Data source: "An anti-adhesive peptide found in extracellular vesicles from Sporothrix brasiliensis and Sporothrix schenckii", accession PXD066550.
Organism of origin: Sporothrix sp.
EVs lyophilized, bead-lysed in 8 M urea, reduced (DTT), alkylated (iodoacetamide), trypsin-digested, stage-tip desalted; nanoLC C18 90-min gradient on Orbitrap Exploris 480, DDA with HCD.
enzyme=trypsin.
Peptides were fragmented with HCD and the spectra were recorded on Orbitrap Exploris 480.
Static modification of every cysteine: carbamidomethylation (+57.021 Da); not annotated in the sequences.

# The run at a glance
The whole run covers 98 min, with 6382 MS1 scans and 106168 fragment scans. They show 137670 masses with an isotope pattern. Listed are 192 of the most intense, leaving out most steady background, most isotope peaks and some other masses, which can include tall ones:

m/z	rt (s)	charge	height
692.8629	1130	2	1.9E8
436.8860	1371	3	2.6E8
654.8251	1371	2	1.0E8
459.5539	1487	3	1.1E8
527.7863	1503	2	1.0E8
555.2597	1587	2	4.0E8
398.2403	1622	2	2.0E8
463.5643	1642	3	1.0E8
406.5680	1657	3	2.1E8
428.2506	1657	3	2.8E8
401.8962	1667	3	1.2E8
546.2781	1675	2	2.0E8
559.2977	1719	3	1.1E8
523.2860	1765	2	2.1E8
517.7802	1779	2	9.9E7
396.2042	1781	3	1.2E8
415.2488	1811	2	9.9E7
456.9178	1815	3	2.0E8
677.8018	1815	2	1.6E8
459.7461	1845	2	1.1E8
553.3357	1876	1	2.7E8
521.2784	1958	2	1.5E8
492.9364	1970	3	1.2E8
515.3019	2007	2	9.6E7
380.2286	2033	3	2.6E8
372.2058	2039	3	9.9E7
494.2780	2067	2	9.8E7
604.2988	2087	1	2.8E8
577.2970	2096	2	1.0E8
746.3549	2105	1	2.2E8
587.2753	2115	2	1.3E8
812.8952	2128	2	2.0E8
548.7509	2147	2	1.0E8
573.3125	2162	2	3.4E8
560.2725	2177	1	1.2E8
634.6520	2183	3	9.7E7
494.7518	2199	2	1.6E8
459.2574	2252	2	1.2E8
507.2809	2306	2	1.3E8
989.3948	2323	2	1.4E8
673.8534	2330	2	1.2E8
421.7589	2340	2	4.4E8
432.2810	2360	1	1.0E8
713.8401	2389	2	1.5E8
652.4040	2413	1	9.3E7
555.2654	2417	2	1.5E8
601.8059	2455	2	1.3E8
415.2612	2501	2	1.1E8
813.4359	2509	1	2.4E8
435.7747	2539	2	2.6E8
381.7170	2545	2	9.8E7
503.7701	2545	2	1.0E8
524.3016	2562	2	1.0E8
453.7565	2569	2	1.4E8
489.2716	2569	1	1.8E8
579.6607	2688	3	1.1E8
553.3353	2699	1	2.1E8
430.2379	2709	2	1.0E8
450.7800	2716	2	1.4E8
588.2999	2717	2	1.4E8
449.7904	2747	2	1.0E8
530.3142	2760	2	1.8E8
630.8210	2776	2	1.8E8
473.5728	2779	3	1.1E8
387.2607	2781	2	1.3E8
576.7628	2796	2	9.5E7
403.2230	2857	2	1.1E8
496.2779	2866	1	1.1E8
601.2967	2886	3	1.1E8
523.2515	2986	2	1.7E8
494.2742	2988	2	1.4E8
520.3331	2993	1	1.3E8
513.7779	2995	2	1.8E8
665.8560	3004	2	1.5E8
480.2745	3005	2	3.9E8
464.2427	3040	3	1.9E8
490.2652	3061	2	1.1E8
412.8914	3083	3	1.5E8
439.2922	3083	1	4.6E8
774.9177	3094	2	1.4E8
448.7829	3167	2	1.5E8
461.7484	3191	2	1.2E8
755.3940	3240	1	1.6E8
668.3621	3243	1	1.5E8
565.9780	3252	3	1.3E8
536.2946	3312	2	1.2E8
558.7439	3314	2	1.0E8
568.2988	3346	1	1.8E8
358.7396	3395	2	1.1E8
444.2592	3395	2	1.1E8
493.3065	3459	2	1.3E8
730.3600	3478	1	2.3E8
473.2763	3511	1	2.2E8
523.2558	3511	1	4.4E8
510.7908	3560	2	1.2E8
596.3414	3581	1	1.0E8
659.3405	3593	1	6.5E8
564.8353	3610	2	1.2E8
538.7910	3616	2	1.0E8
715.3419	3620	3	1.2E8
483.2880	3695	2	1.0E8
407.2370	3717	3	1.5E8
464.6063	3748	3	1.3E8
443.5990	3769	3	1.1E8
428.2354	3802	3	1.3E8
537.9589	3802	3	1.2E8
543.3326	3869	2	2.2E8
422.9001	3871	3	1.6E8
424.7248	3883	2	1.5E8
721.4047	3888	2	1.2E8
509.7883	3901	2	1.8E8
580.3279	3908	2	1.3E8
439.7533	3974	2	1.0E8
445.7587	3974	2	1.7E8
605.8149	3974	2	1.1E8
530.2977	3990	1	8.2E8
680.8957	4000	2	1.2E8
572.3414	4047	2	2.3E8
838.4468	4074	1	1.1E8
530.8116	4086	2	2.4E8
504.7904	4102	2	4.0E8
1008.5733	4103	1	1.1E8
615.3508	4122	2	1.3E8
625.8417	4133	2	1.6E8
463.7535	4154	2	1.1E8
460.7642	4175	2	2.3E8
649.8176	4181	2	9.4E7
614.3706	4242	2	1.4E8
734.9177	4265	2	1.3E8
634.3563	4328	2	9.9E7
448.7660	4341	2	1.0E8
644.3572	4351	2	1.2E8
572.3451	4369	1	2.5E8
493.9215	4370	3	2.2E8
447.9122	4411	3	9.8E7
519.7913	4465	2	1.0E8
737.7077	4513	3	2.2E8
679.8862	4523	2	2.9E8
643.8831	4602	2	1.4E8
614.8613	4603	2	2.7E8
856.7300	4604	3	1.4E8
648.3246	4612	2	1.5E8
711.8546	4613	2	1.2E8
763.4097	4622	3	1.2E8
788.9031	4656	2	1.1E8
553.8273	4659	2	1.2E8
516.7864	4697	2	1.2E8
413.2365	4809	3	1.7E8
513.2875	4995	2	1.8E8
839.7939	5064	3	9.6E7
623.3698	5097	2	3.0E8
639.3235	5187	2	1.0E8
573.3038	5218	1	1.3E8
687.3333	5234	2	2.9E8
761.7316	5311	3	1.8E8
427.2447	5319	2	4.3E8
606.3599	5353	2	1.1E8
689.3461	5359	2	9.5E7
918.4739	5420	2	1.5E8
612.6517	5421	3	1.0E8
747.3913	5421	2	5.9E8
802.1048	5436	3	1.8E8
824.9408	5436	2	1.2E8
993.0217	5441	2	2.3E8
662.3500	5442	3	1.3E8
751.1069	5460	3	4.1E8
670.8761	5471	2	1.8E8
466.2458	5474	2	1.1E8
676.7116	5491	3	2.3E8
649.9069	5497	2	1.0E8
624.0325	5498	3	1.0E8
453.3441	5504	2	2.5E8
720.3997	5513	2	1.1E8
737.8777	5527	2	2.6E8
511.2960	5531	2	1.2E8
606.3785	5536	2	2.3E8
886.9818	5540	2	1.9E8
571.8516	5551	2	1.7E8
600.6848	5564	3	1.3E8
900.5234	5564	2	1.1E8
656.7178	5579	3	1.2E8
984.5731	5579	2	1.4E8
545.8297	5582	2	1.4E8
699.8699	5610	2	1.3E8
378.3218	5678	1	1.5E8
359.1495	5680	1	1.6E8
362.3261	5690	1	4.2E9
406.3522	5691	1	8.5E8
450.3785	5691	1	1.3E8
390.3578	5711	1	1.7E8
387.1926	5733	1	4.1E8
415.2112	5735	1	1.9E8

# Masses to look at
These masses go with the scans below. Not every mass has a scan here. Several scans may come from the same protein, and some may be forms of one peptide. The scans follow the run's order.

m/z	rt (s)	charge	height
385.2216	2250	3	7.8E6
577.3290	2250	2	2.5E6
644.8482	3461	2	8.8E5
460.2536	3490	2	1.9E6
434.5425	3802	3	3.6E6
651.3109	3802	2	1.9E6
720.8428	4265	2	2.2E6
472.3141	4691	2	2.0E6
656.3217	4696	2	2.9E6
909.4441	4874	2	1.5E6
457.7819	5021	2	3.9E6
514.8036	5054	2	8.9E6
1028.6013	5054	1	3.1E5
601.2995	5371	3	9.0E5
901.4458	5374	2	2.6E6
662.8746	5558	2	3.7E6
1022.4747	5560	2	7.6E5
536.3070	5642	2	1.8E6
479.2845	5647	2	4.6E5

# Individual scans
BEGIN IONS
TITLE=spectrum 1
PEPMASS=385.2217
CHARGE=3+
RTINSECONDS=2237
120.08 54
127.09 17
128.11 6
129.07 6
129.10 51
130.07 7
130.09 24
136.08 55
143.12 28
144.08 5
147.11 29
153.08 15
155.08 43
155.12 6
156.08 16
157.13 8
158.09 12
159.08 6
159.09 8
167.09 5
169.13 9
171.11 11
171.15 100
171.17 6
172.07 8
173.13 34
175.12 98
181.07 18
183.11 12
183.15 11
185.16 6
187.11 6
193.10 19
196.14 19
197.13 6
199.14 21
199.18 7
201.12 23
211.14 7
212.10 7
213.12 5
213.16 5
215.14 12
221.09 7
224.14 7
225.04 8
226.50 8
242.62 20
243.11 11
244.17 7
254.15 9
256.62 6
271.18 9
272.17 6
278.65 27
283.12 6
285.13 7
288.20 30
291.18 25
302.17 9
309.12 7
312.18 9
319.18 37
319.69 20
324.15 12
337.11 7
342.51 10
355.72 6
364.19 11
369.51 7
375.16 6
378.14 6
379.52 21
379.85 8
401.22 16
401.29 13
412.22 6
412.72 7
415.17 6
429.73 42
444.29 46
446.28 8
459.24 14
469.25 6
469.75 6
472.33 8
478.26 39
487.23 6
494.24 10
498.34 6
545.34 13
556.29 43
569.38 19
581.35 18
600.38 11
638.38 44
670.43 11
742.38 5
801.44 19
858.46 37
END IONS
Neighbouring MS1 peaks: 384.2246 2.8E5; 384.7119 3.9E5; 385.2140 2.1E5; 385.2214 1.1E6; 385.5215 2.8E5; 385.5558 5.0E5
Peptide: VVPGYGHGVLR (prob. 0.99)
Annotation: 136.08 -> immonium Y | 158.09 -> y1-NH3 | 171.15 -> a2 | 175.12 -> y1 | 199.14 -> b2 | 254.15 -> internal VPG | 271.18 -> y2-NH3 | 288.20 -> y2 | 291.18 -> y5 2+ | 319.18 -> y9 3+ | 319.69 -> y6 2+ | 401.22 -> y7 2+ | 415.17 -> internal GYGH | 429.73 -> y8 2+ | 444.29 -> y4 | 469.75 -> y9-NH3 2+ | 478.26 -> y9 2+ | 581.35 -> y5 | 638.38 -> y6 | 801.44 -> y7 | 858.46 -> y8

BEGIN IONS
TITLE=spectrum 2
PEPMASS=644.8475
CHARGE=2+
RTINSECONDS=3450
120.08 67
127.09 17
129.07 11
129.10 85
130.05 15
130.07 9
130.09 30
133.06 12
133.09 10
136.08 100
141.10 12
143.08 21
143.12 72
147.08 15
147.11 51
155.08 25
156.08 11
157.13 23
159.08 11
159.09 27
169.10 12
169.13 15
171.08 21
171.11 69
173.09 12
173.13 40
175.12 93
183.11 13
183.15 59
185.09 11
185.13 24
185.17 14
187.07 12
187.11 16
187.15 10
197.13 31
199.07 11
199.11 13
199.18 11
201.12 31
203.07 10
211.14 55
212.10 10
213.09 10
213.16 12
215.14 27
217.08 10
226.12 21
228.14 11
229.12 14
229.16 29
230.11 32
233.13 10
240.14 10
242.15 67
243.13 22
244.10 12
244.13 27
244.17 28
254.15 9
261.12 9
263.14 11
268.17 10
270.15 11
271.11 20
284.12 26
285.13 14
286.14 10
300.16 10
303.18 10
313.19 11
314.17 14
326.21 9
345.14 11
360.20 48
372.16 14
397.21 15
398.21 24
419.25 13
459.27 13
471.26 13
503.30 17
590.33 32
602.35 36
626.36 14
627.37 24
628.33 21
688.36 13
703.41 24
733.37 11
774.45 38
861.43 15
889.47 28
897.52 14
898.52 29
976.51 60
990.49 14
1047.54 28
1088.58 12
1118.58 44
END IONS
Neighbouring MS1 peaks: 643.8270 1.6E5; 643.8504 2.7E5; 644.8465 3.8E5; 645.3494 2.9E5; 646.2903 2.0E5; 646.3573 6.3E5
Peptide: AVAASDALSSIAGR (prob. 0.99)
Annotation: 143.12 -> a2 | 171.11 -> b2 | 175.12 -> y1 | 212.10 -> internal AAS-H2O | 230.11 -> internal AAS | 242.15 -> b3 | 303.18 -> y3 | 313.19 -> b4 | 345.14 -> internal AASD | 503.30 -> y5 | 590.33 -> y6 | 703.41 -> y7 | 774.45 -> y8 | 889.47 -> y9 | 976.51 -> y10 | 1047.54 -> y11 | 1118.58 -> y12

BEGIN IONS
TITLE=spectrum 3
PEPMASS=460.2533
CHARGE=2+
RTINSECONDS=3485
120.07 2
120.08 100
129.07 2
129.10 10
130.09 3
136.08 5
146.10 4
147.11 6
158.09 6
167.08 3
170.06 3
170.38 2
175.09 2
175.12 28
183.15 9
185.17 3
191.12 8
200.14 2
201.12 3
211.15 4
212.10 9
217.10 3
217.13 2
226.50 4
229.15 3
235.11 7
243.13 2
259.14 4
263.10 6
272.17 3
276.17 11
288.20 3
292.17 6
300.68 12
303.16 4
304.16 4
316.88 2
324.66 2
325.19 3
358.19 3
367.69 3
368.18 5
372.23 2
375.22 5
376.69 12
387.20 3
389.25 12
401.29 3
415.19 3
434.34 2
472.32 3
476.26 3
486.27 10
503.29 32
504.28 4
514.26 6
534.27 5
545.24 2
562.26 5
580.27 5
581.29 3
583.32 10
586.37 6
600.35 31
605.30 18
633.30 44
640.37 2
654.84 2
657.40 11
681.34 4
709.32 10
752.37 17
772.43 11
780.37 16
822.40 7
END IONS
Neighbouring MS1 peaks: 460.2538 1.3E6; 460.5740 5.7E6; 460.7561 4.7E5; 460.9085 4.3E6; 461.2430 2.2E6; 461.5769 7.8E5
Peptide: FDANAILR (prob. 0.99)
Annotation: 120.08 -> immonium F | 158.09 -> y1-NH3 | 175.12 -> y1 | 235.11 -> a2 | 263.10 -> b2 | 288.20 -> y2 | 401.29 -> y3 | 472.32 -> y4 | 586.37 -> y5 | 640.37 -> y6-NH3 | 657.40 -> y6 | 772.43 -> y7

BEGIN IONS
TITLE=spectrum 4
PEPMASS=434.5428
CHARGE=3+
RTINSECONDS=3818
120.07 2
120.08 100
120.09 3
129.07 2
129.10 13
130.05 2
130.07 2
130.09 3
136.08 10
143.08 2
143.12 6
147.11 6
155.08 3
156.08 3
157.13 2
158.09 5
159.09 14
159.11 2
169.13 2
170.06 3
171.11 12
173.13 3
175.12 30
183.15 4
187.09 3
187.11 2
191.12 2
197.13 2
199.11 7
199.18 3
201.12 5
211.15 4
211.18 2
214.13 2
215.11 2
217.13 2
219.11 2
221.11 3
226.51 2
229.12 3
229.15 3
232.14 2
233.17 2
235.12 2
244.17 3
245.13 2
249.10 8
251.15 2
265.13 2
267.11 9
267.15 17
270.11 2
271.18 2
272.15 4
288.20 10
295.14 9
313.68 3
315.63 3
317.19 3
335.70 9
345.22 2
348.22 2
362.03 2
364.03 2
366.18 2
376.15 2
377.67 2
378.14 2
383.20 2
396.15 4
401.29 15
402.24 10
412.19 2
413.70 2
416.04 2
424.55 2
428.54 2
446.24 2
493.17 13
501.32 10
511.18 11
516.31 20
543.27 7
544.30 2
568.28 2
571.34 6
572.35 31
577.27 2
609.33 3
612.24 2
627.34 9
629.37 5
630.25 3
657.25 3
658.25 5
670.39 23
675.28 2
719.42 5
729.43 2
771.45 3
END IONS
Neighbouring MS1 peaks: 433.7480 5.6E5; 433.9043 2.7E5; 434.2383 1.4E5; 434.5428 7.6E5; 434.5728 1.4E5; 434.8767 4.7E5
Peptide: EHEDFQDLLR (prob. 0.99)
Annotation: 120.08 -> immonium F | 158.09 -> y1-NH3 | 175.12 -> y1 | 201.12 -> internal DL-CO | 229.12 -> internal DL | 249.10 -> b2-H2O | 267.11 -> b2 | 271.18 -> y2-NH3 | 288.20 -> y2 | 313.68 -> y5-H2O 2+ | 378.14 -> b3-H2O | 396.15 -> b3 | 401.29 -> y3 | 428.54 -> precursor-H2O 3+ | 493.17 -> b4-H2O | 511.18 -> b4 | 516.31 -> y4 | 627.34 -> y5-NH3 | 630.25 -> a5 | 658.25 -> b5
Apparently also in the isolation window: FFAVGLGR (2+, m/z 433.75): 232.14 -> y2 | 295.14 -> b2 | 345.22 -> y3 | 402.24 -> y4 | 501.32 -> y5 | 572.35 -> y6 | 719.42 -> y7

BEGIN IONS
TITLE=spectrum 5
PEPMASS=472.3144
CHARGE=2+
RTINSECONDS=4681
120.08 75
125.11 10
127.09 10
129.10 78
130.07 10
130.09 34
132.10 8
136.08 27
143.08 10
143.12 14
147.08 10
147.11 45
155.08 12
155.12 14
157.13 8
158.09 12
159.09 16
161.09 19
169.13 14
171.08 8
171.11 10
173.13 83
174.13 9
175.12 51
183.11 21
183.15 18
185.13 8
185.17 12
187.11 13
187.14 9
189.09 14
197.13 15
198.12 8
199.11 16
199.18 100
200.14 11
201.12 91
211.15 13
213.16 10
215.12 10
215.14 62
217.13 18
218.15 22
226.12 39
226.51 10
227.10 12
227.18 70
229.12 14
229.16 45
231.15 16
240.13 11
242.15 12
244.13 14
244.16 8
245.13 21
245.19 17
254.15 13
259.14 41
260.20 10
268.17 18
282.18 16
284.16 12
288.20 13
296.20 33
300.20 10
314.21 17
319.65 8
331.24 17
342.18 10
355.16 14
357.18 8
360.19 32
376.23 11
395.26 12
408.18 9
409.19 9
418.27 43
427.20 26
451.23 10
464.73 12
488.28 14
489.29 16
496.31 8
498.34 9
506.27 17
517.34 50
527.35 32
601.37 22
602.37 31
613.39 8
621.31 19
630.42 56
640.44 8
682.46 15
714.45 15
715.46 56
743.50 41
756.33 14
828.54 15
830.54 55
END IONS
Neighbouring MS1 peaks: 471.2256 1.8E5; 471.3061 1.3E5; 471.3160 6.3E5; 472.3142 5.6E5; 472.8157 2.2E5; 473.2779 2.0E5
Peptide: not identified

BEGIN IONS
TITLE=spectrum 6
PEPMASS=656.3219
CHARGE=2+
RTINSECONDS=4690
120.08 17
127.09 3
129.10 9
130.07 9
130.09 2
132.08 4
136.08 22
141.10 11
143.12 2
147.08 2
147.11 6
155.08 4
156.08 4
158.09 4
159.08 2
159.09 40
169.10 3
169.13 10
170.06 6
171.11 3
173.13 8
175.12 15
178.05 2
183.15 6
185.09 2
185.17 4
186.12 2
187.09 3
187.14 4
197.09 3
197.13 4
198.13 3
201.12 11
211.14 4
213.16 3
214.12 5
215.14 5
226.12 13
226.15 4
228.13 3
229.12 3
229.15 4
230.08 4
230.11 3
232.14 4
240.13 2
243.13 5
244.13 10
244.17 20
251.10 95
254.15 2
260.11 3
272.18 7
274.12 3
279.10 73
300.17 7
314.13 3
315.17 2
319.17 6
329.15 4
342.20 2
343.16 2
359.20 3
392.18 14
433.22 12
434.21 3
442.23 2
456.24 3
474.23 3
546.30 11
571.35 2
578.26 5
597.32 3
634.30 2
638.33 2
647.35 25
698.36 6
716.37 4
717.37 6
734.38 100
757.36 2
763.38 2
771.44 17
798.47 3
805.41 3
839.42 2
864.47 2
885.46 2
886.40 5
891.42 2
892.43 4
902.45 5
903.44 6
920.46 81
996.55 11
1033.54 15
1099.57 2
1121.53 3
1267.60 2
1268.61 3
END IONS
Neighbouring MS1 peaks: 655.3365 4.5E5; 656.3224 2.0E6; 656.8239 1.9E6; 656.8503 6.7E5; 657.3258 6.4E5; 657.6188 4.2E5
Peptide: DYLWSTLNSGR (prob. 0.99)
Annotation: 136.08 -> immonium Y | 158.09 -> y1-NH3 | 159.09 -> immonium W | 175.12 -> y1 | 187.14 -> internal TL-CO | 197.13 -> internal TL-H2O | 215.14 -> internal TL | 228.13 -> internal LN | 232.14 -> y2 | 251.10 -> a2 | 272.18 -> internal LW-CO | 274.12 -> internal WS | 279.10 -> b2 | 300.17 -> internal LW | 315.17 -> y6-H2O 2+ | 319.17 -> y3 | 392.18 -> b3 | 433.22 -> y4 | 546.30 -> y5 | 578.26 -> b4 | 647.35 -> y6 | 716.37 -> y7-H2O | 734.38 -> y7 | 902.45 -> y8-H2O | 920.46 -> y8 | 1033.54 -> y9
Apparently also in the isolation window: VNDWNIDLVPK (2+, m/z 656.85): 147.11 -> y1 | 214.12 -> b2 | 244.17 -> y2 | 329.15 -> b3 | 571.35 -> y5 | 798.47 -> y7 | 1099.57 -> y9

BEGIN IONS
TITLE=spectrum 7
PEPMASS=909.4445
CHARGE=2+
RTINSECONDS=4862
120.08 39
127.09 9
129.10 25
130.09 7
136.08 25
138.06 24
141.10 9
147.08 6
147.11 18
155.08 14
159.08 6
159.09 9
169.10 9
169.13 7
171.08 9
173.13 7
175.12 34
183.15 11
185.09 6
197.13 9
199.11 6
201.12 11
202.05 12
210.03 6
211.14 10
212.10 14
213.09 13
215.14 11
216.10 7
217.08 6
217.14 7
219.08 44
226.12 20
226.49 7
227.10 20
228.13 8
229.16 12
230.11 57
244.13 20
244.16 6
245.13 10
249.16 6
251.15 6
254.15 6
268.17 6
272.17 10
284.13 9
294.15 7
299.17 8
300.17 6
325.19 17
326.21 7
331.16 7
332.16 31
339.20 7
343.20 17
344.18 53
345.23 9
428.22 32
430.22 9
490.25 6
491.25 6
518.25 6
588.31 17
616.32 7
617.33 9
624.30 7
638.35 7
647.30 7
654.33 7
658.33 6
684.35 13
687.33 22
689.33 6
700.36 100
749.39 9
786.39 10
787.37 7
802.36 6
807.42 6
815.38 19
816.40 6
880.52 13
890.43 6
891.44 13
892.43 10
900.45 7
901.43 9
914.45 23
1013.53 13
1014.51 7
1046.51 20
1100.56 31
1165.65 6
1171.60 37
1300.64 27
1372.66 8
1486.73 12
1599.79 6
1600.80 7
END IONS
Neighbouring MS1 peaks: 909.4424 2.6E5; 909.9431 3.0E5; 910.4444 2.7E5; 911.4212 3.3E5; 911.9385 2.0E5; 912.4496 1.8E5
Peptide: AM[Oxidation]LWEASVVDPEEGIR (prob. 0.99)
Annotation: 155.08 -> b2-CH4SO | 159.09 -> immonium W | 175.12 -> y1 | 219.08 -> b2 | 268.17 -> b3-CH4SO | 332.16 -> b3 | 345.23 -> y3 | 490.25 -> a4 | 518.25 -> b4 | 647.30 -> b5 | 654.33 -> b6-CH4SO | 700.36 -> y6 | 815.38 -> y7 | 900.45 -> precursor-H2O 2+ | 914.45 -> y8 | 1013.53 -> y9 | 1100.56 -> y10 | 1171.60 -> y11 | 1300.64 -> y12 | 1486.73 -> y13 | 1599.79 -> y14 | 1600.80 -> y14 isotope

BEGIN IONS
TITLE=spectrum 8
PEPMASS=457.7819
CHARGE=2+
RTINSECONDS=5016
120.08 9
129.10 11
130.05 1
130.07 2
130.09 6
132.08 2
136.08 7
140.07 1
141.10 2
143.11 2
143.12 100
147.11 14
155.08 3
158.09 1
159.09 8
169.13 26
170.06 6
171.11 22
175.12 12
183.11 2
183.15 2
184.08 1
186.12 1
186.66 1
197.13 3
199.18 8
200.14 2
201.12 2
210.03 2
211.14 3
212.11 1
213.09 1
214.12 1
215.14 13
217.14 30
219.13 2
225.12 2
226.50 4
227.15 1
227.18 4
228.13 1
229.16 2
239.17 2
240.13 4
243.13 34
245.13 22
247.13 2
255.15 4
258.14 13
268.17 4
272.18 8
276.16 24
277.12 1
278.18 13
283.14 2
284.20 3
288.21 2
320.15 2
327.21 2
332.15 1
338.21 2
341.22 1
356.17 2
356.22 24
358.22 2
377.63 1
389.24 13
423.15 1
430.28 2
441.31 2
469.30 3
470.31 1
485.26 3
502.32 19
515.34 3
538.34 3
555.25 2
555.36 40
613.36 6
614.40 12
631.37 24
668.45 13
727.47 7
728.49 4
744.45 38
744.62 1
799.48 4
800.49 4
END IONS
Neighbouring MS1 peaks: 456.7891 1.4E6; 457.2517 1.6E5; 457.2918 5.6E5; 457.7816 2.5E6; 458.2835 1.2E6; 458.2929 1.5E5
Peptide: GLLELIEK (prob. 0.95)
Annotation: 129.10 -> y1-H2O | 130.09 -> y1-NH3 | 143.12 -> a2 | 147.11 -> y1 | 171.11 -> b2 | 258.14 -> y2-H2O | 276.16 -> y2 | 284.20 -> b3 | 338.21 -> internal LLE-H2O | 356.22 -> internal LLE | 389.24 -> y3 | 485.26 -> internal ELIE | 502.32 -> y4 | 613.36 -> y5-H2O | 631.37 -> y5 | 744.45 -> y6

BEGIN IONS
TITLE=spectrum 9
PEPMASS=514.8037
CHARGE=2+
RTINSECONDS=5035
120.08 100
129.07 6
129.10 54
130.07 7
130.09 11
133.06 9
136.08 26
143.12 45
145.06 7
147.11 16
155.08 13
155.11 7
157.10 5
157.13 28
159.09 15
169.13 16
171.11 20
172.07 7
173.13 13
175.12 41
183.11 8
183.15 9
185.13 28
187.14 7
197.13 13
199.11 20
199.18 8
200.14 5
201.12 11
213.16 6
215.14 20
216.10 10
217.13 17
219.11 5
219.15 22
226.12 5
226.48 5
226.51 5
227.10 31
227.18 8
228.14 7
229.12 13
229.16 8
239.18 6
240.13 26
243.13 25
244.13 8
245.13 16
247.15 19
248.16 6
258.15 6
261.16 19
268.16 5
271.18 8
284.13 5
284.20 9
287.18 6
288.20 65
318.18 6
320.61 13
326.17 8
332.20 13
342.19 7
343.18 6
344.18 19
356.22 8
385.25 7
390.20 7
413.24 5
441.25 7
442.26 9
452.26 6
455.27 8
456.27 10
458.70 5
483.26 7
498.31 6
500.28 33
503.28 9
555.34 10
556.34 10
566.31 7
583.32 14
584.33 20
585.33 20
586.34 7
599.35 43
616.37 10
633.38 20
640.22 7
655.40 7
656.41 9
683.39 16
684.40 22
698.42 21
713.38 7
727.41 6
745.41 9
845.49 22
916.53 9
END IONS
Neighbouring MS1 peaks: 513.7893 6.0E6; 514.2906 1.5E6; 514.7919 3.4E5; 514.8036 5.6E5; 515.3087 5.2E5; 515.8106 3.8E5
Compared with scan 8, this peptide measures about 114.04 Da heavier. Shared peaks include scan 8's b2 and b3. Shifted by that mass: that scan's y1 to 261.16 (y2 here), y2 to 390.20 (y3 here), y3 to 503.28 (y4 here), y4 to 616.37 (y5 here), y5 to 745.41 (y6 here).
Peptide: GLLELIEKN (prob. 0.90)
Annotation: 133.06 -> y1 | 143.12 -> a2 | 171.11 -> b2 | 244.13 -> y2-NH3 | 261.16 -> y2 | 284.20 -> b3 | 390.20 -> y3 | 413.24 -> b4 | 503.28 -> y4 | 616.37 -> y5 | 727.41 -> y6-H2O | 745.41 -> y6

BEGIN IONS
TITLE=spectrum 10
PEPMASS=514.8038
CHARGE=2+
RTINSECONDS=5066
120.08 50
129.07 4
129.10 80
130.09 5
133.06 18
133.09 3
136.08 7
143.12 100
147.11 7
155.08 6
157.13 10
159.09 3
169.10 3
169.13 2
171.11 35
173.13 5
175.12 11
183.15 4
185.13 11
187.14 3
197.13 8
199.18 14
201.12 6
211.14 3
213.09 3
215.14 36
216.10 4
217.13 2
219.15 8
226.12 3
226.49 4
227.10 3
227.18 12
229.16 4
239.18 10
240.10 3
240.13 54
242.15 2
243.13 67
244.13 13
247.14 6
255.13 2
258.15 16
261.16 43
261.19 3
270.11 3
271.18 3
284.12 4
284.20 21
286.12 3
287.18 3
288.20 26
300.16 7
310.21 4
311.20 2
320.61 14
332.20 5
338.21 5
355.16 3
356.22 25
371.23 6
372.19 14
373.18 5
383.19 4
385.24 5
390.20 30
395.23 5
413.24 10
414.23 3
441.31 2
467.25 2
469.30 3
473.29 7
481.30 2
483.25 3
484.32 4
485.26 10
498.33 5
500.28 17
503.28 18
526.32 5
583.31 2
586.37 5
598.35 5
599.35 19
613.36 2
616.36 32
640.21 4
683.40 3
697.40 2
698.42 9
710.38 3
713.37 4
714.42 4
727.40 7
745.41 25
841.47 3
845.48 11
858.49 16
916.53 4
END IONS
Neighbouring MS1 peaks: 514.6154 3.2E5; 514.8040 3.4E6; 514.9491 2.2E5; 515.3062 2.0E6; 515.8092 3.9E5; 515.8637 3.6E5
The same precursor as scan 9. Recurring here: scan 9's b3, b4, y1, y2, y3, y4, y5 and y6.
Peptide: GLLELIEKN (prob. 0.99)
Annotation: 133.06 -> y1 | 143.12 -> a2 | 171.11 -> b2 | 261.16 -> y2 | 284.20 -> b3 | 338.21 -> internal LLE-H2O | 356.22 -> internal LLE | 371.23 -> internal IEK | 372.19 -> y3-H2O | 385.24 -> a4 | 390.20 -> y3 | 395.23 -> b4-H2O | 413.24 -> b4 | 469.30 -> internal LLEL | 484.32 -> internal LIEK | 498.33 -> a5 | 503.28 -> y4 | 526.32 -> b5 | 616.36 -> y5 | 727.40 -> y6-H2O | 745.41 -> y6 | 841.47 -> y7-NH3 | 858.49 -> y7

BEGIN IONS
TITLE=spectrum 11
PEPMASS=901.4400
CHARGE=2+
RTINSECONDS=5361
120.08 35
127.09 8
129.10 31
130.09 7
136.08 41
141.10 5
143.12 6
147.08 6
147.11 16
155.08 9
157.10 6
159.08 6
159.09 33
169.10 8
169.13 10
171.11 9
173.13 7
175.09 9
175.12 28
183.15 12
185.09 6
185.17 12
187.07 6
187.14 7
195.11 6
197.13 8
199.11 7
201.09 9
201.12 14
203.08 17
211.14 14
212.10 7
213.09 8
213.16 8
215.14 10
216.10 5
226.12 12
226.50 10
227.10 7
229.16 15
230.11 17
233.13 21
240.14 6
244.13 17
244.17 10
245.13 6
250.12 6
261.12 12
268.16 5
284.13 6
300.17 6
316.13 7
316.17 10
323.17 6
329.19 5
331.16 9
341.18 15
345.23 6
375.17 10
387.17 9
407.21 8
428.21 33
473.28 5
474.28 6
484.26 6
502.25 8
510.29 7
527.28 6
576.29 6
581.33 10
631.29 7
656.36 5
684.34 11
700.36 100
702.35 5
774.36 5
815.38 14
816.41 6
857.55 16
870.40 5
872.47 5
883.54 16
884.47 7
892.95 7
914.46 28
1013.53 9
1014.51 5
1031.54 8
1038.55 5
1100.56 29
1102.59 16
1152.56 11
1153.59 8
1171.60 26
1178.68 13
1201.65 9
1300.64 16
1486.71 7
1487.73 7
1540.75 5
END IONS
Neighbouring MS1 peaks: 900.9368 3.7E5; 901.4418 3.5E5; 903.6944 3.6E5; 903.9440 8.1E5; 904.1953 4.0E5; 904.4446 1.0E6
Compared with scan 7, the neutral mass is about 16.01 Da lighter. Recurring here: that scan's y6, y7, y8, y9, y10, y11, y12 and y13. Shifted by that mass: scan 7's b5 to 631.29.
Peptide: AMLWEASVVDPEEGIR (prob. 0.90)
Annotation: 159.09 -> immonium W | 175.09 -> a2 | 175.12 -> y1 | 203.08 -> b2 | 316.17 -> b3 | 345.23 -> y3 | 387.17 -> internal WEA | 502.25 -> b4 | 631.29 -> b5 | 700.36 -> y6 | 815.38 -> y7 | 914.46 -> y8 | 1013.53 -> y9 | 1100.56 -> y10 | 1153.59 -> y11-H2O | 1171.60 -> y11 | 1300.64 -> y12 | 1486.71 -> y13

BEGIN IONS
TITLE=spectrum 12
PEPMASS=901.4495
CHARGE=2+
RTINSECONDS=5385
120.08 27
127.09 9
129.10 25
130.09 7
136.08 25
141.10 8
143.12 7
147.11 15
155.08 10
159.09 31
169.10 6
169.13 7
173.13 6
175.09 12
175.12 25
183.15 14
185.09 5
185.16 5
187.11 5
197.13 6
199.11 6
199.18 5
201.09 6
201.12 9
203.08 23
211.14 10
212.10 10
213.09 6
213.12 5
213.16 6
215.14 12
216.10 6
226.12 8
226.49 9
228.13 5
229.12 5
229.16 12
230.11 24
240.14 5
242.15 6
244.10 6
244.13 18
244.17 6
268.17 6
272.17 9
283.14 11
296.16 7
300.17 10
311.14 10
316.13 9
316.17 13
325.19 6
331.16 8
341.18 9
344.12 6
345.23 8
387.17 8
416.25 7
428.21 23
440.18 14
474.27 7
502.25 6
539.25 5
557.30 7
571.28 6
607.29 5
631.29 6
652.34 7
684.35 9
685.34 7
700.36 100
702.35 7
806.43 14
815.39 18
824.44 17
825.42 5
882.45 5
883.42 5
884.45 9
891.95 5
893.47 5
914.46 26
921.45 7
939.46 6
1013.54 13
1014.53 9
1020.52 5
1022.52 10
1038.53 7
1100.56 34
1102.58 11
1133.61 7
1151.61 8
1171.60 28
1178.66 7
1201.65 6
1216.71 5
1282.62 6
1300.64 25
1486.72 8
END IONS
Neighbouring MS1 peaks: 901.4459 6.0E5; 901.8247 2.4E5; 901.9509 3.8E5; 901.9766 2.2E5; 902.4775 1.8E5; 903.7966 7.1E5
The same precursor as scan 11 and at about the same time. The peaks in common include that scan's y3, y6, y7, y8, y10, y11, y12 and y13.
Peptide: AMLWEASVVDPEEGIR (prob. 0.90)
Annotation: 159.09 -> immonium W | 175.09 -> a2 | 175.12 -> y1 | 203.08 -> b2 | 316.17 -> b3 | 345.23 -> y3 | 387.17 -> internal WEA | 474.27 -> y4 | 502.25 -> b4 | 631.29 -> b5 | 700.36 -> y6 | 815.39 -> y7 | 914.46 -> y8 | 1100.56 -> y10 | 1171.60 -> y11 | 1282.62 -> y12-H2O | 1300.64 -> y12 | 1486.72 -> y13

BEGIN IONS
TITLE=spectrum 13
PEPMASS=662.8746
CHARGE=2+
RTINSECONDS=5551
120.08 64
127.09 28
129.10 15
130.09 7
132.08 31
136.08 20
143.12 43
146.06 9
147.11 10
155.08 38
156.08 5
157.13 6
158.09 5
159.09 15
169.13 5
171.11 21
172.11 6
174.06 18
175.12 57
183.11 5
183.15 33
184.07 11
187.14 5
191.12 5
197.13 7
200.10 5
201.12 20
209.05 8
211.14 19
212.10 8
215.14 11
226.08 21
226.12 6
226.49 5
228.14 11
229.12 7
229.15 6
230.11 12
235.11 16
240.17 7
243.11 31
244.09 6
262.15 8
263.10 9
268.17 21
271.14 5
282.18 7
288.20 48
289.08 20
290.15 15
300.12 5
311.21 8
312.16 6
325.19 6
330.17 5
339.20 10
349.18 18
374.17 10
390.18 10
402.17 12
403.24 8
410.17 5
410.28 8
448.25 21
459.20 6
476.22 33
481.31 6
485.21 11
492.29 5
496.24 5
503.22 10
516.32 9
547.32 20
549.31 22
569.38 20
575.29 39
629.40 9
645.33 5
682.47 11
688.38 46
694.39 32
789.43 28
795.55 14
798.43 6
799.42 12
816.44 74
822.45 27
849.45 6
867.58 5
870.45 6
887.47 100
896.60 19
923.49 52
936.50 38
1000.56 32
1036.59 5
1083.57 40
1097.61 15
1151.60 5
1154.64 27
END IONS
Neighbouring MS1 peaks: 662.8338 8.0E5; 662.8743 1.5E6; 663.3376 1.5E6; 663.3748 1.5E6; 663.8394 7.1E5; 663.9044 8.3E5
Peptide: GLGPLAQLVWDR (prob. 0.99)
Annotation: 143.12 -> a2 | 158.09 -> y1-NH3 | 159.09 -> immonium W | 171.11 -> b2 | 175.12 -> y1 | 228.14 -> b3 | 268.17 -> internal LGP | 282.18 -> internal PLA | 290.15 -> y2 | 325.19 -> b4 | 339.20 -> internal GPLA | 459.20 -> y3-NH3 | 476.22 -> y3 | 549.31 -> y9 2+ | 575.29 -> y4 | 688.38 -> y5 | 798.43 -> y6-H2O | 799.42 -> y6-NH3 | 816.44 -> y6 | 870.45 -> y7-NH3 | 887.47 -> y7 | 1000.56 -> y8 | 1097.61 -> y9 | 1154.64 -> y10

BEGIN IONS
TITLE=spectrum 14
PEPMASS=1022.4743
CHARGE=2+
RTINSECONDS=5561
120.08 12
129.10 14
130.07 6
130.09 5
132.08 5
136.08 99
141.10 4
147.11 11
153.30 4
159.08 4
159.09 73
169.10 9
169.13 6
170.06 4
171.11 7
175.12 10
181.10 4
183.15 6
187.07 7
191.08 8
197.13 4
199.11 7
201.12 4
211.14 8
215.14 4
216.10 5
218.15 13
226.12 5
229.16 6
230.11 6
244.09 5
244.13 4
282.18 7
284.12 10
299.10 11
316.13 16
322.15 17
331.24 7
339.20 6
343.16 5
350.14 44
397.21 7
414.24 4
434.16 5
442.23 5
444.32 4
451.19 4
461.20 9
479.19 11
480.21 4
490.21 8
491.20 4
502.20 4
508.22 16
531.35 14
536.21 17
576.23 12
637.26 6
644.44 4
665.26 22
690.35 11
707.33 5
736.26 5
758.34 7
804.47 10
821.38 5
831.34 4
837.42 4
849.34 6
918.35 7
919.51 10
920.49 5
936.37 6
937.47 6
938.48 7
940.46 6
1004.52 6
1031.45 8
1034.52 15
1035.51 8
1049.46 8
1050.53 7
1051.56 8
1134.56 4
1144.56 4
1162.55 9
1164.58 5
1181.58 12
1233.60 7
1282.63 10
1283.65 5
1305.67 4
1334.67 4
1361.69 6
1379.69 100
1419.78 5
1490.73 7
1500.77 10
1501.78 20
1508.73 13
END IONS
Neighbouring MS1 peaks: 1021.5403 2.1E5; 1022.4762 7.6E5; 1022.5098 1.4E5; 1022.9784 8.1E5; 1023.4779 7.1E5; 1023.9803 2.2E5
Peptide: ADYWEPTFDDCISLLAK (prob. 0.99)
Annotation: 120.08 -> immonium F | 129.10 -> y1-H2O | 130.09 -> y1-NH3 | 136.08 -> immonium Y | 147.11 -> y1 | 159.08 -> a2 | 159.09 -> immonium W | 171.11 -> internal PT-CO | 181.10 -> internal PT-H2O | 187.07 -> b2 | 199.11 -> internal PT | 201.12 -> y2-NH3 | 218.15 -> y2 | 316.13 -> internal WE | 331.24 -> y3 | 350.14 -> b3 | 444.32 -> y4 | 461.20 -> internal PTFD | 508.22 -> a4 | 531.35 -> y5 | 536.21 -> b4 | 644.44 -> y6 | 665.26 -> b5 | 690.35 -> y12 2+ | 804.47 -> y7 | 919.51 -> y8 | 1034.52 -> y9 | 1164.58 -> y10-NH3 | 1181.58 -> y10 | 1282.63 -> y11 | 1361.69 -> y12-H2O | 1379.69 -> y12 | 1490.73 -> y13-H2O | 1508.73 -> y13

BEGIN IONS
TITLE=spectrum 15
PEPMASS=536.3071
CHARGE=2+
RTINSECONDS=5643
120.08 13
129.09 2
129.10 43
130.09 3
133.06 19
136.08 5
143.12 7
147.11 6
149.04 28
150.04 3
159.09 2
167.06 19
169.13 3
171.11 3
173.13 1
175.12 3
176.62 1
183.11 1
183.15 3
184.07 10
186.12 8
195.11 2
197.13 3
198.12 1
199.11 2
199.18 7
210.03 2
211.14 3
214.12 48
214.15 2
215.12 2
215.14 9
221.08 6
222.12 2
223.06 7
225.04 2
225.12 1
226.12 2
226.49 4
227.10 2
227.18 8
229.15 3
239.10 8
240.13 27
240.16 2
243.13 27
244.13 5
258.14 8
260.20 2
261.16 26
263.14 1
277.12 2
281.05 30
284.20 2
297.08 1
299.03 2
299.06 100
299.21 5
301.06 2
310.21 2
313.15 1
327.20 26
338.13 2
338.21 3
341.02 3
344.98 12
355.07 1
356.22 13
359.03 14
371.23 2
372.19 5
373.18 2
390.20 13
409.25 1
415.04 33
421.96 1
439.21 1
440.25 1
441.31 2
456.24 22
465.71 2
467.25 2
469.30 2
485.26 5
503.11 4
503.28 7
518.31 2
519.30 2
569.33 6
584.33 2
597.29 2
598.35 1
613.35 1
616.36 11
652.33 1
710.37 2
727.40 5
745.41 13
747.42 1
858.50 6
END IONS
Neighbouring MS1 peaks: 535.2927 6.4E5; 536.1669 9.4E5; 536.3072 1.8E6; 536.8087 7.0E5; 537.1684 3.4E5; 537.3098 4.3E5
Relative to scan 10, the neutral mass is about 43.01 Da heavier. Shared peaks include that scan's y1, y2, y3, y4, y5, y6 and y7. Moved by the same mass: that scan's b2 to 214.12, b3 to 327.20, b4 to 456.24, b5 to 569.33.
Peptide: [Carbamyl]-GLLELIEKN (prob. 0.90)
Annotation: 133.06 -> y1 | 186.12 -> a2 | 214.12 -> b2 | 244.13 -> y2-NH3 | 261.16 -> y2 | 299.21 -> a3 | 327.20 -> b3 | 338.21 -> internal LLE-H2O | 356.22 -> internal LLE | 371.23 -> internal IEK | 372.19 -> y3-H2O | 390.20 -> y3 | 456.24 -> b4 | 469.30 -> internal LLEL | 485.26 -> internal ELIE | 503.28 -> y4 | 569.33 -> b5 | 598.35 -> y5-H2O | 616.36 -> y5 | 727.40 -> y6-H2O | 745.41 -> y6 | 858.50 -> y7

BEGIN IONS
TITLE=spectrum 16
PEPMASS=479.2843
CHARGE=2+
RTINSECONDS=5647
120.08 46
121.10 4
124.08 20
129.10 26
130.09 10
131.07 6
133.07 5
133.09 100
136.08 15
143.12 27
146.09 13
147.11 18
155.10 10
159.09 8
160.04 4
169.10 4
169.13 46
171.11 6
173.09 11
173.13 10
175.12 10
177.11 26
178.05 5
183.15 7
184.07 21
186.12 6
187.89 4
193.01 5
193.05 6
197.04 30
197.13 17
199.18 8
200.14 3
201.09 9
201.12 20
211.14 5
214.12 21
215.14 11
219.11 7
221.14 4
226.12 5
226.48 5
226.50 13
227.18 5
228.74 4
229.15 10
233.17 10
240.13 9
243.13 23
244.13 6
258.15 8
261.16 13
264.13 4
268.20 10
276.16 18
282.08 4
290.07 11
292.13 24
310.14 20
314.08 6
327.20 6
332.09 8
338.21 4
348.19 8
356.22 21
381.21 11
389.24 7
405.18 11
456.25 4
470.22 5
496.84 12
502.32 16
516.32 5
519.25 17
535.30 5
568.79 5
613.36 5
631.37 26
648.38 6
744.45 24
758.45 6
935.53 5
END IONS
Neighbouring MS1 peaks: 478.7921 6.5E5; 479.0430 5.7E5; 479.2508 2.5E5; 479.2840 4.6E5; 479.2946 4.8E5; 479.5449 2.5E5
Relative to scan 8, the neutral mass is about 43.00 Da heavier. Recurring here: scan 8's y1, y2, y3, y4, y5 and y6. Shifted by that mass: scan 8's b2 to 214.12, b3 to 327.20.
Peptide: [Carbamyl]-GLLELIEK (prob. 0.85)
Annotation: 129.10 -> y1-H2O | 130.09 -> y1-NH3 | 147.11 -> y1 | 186.12 -> a2 | 214.12 -> b2 | 258.15 -> y2-H2O | 276.16 -> y2 | 327.20 -> b3 | 389.24 -> y3 | 456.25 -> b4 | 502.32 -> y4 | 613.36 -> y5-H2O | 631.37 -> y5 | 744.45 -> y6

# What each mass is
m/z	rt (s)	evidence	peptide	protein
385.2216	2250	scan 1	VVPGYGHGVLR	CIT3
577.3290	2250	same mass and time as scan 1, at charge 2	VVPGYGHGVLR	CIT3
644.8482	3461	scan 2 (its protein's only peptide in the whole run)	AVAASDALSSIAGR	EFR3 (rests on one peptide)
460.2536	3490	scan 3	FDANAILR	Transmembrane protein (A0ABP0CYZ4)
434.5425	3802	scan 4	EHEDFQDLLR	CIT3
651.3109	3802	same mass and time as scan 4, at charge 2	EHEDFQDLLR	CIT3
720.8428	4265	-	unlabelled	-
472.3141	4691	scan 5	unlabelled	-
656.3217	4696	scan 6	DYLWSTLNSGR	CIT3
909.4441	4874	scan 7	AM[Oxidation]LWEASVVDPEEGIR	CIT3
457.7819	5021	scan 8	GLLELIEK	CIT3
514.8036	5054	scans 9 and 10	GLLELIEKN	CIT3
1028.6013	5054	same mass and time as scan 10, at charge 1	GLLELIEKN	CIT3
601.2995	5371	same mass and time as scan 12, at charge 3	AMLWEASVVDPEEGIR	CIT3
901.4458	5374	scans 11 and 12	AMLWEASVVDPEEGIR	CIT3
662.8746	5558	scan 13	GLGPLAQLVWDR	CIT3
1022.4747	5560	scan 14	ADYWEPTFDDCISLLAK	CIT3
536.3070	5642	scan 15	[Carbamyl]-GLLELIEKN	CIT3
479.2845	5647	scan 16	[Carbamyl]-GLLELIEK	CIT3

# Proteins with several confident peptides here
- Scans 1, 4, 6, 7, 8, 9, 10, 11, 12, 13, 14, 15 and 16: 8 peptides of Citrate synthase (CIT3, A0ABP0C3T3, Sporothrix eucalyptigena). These scans cover residues 81-96, 196-212, 255-264, 338-359, 439-450 and 466-474 of its 474 residues.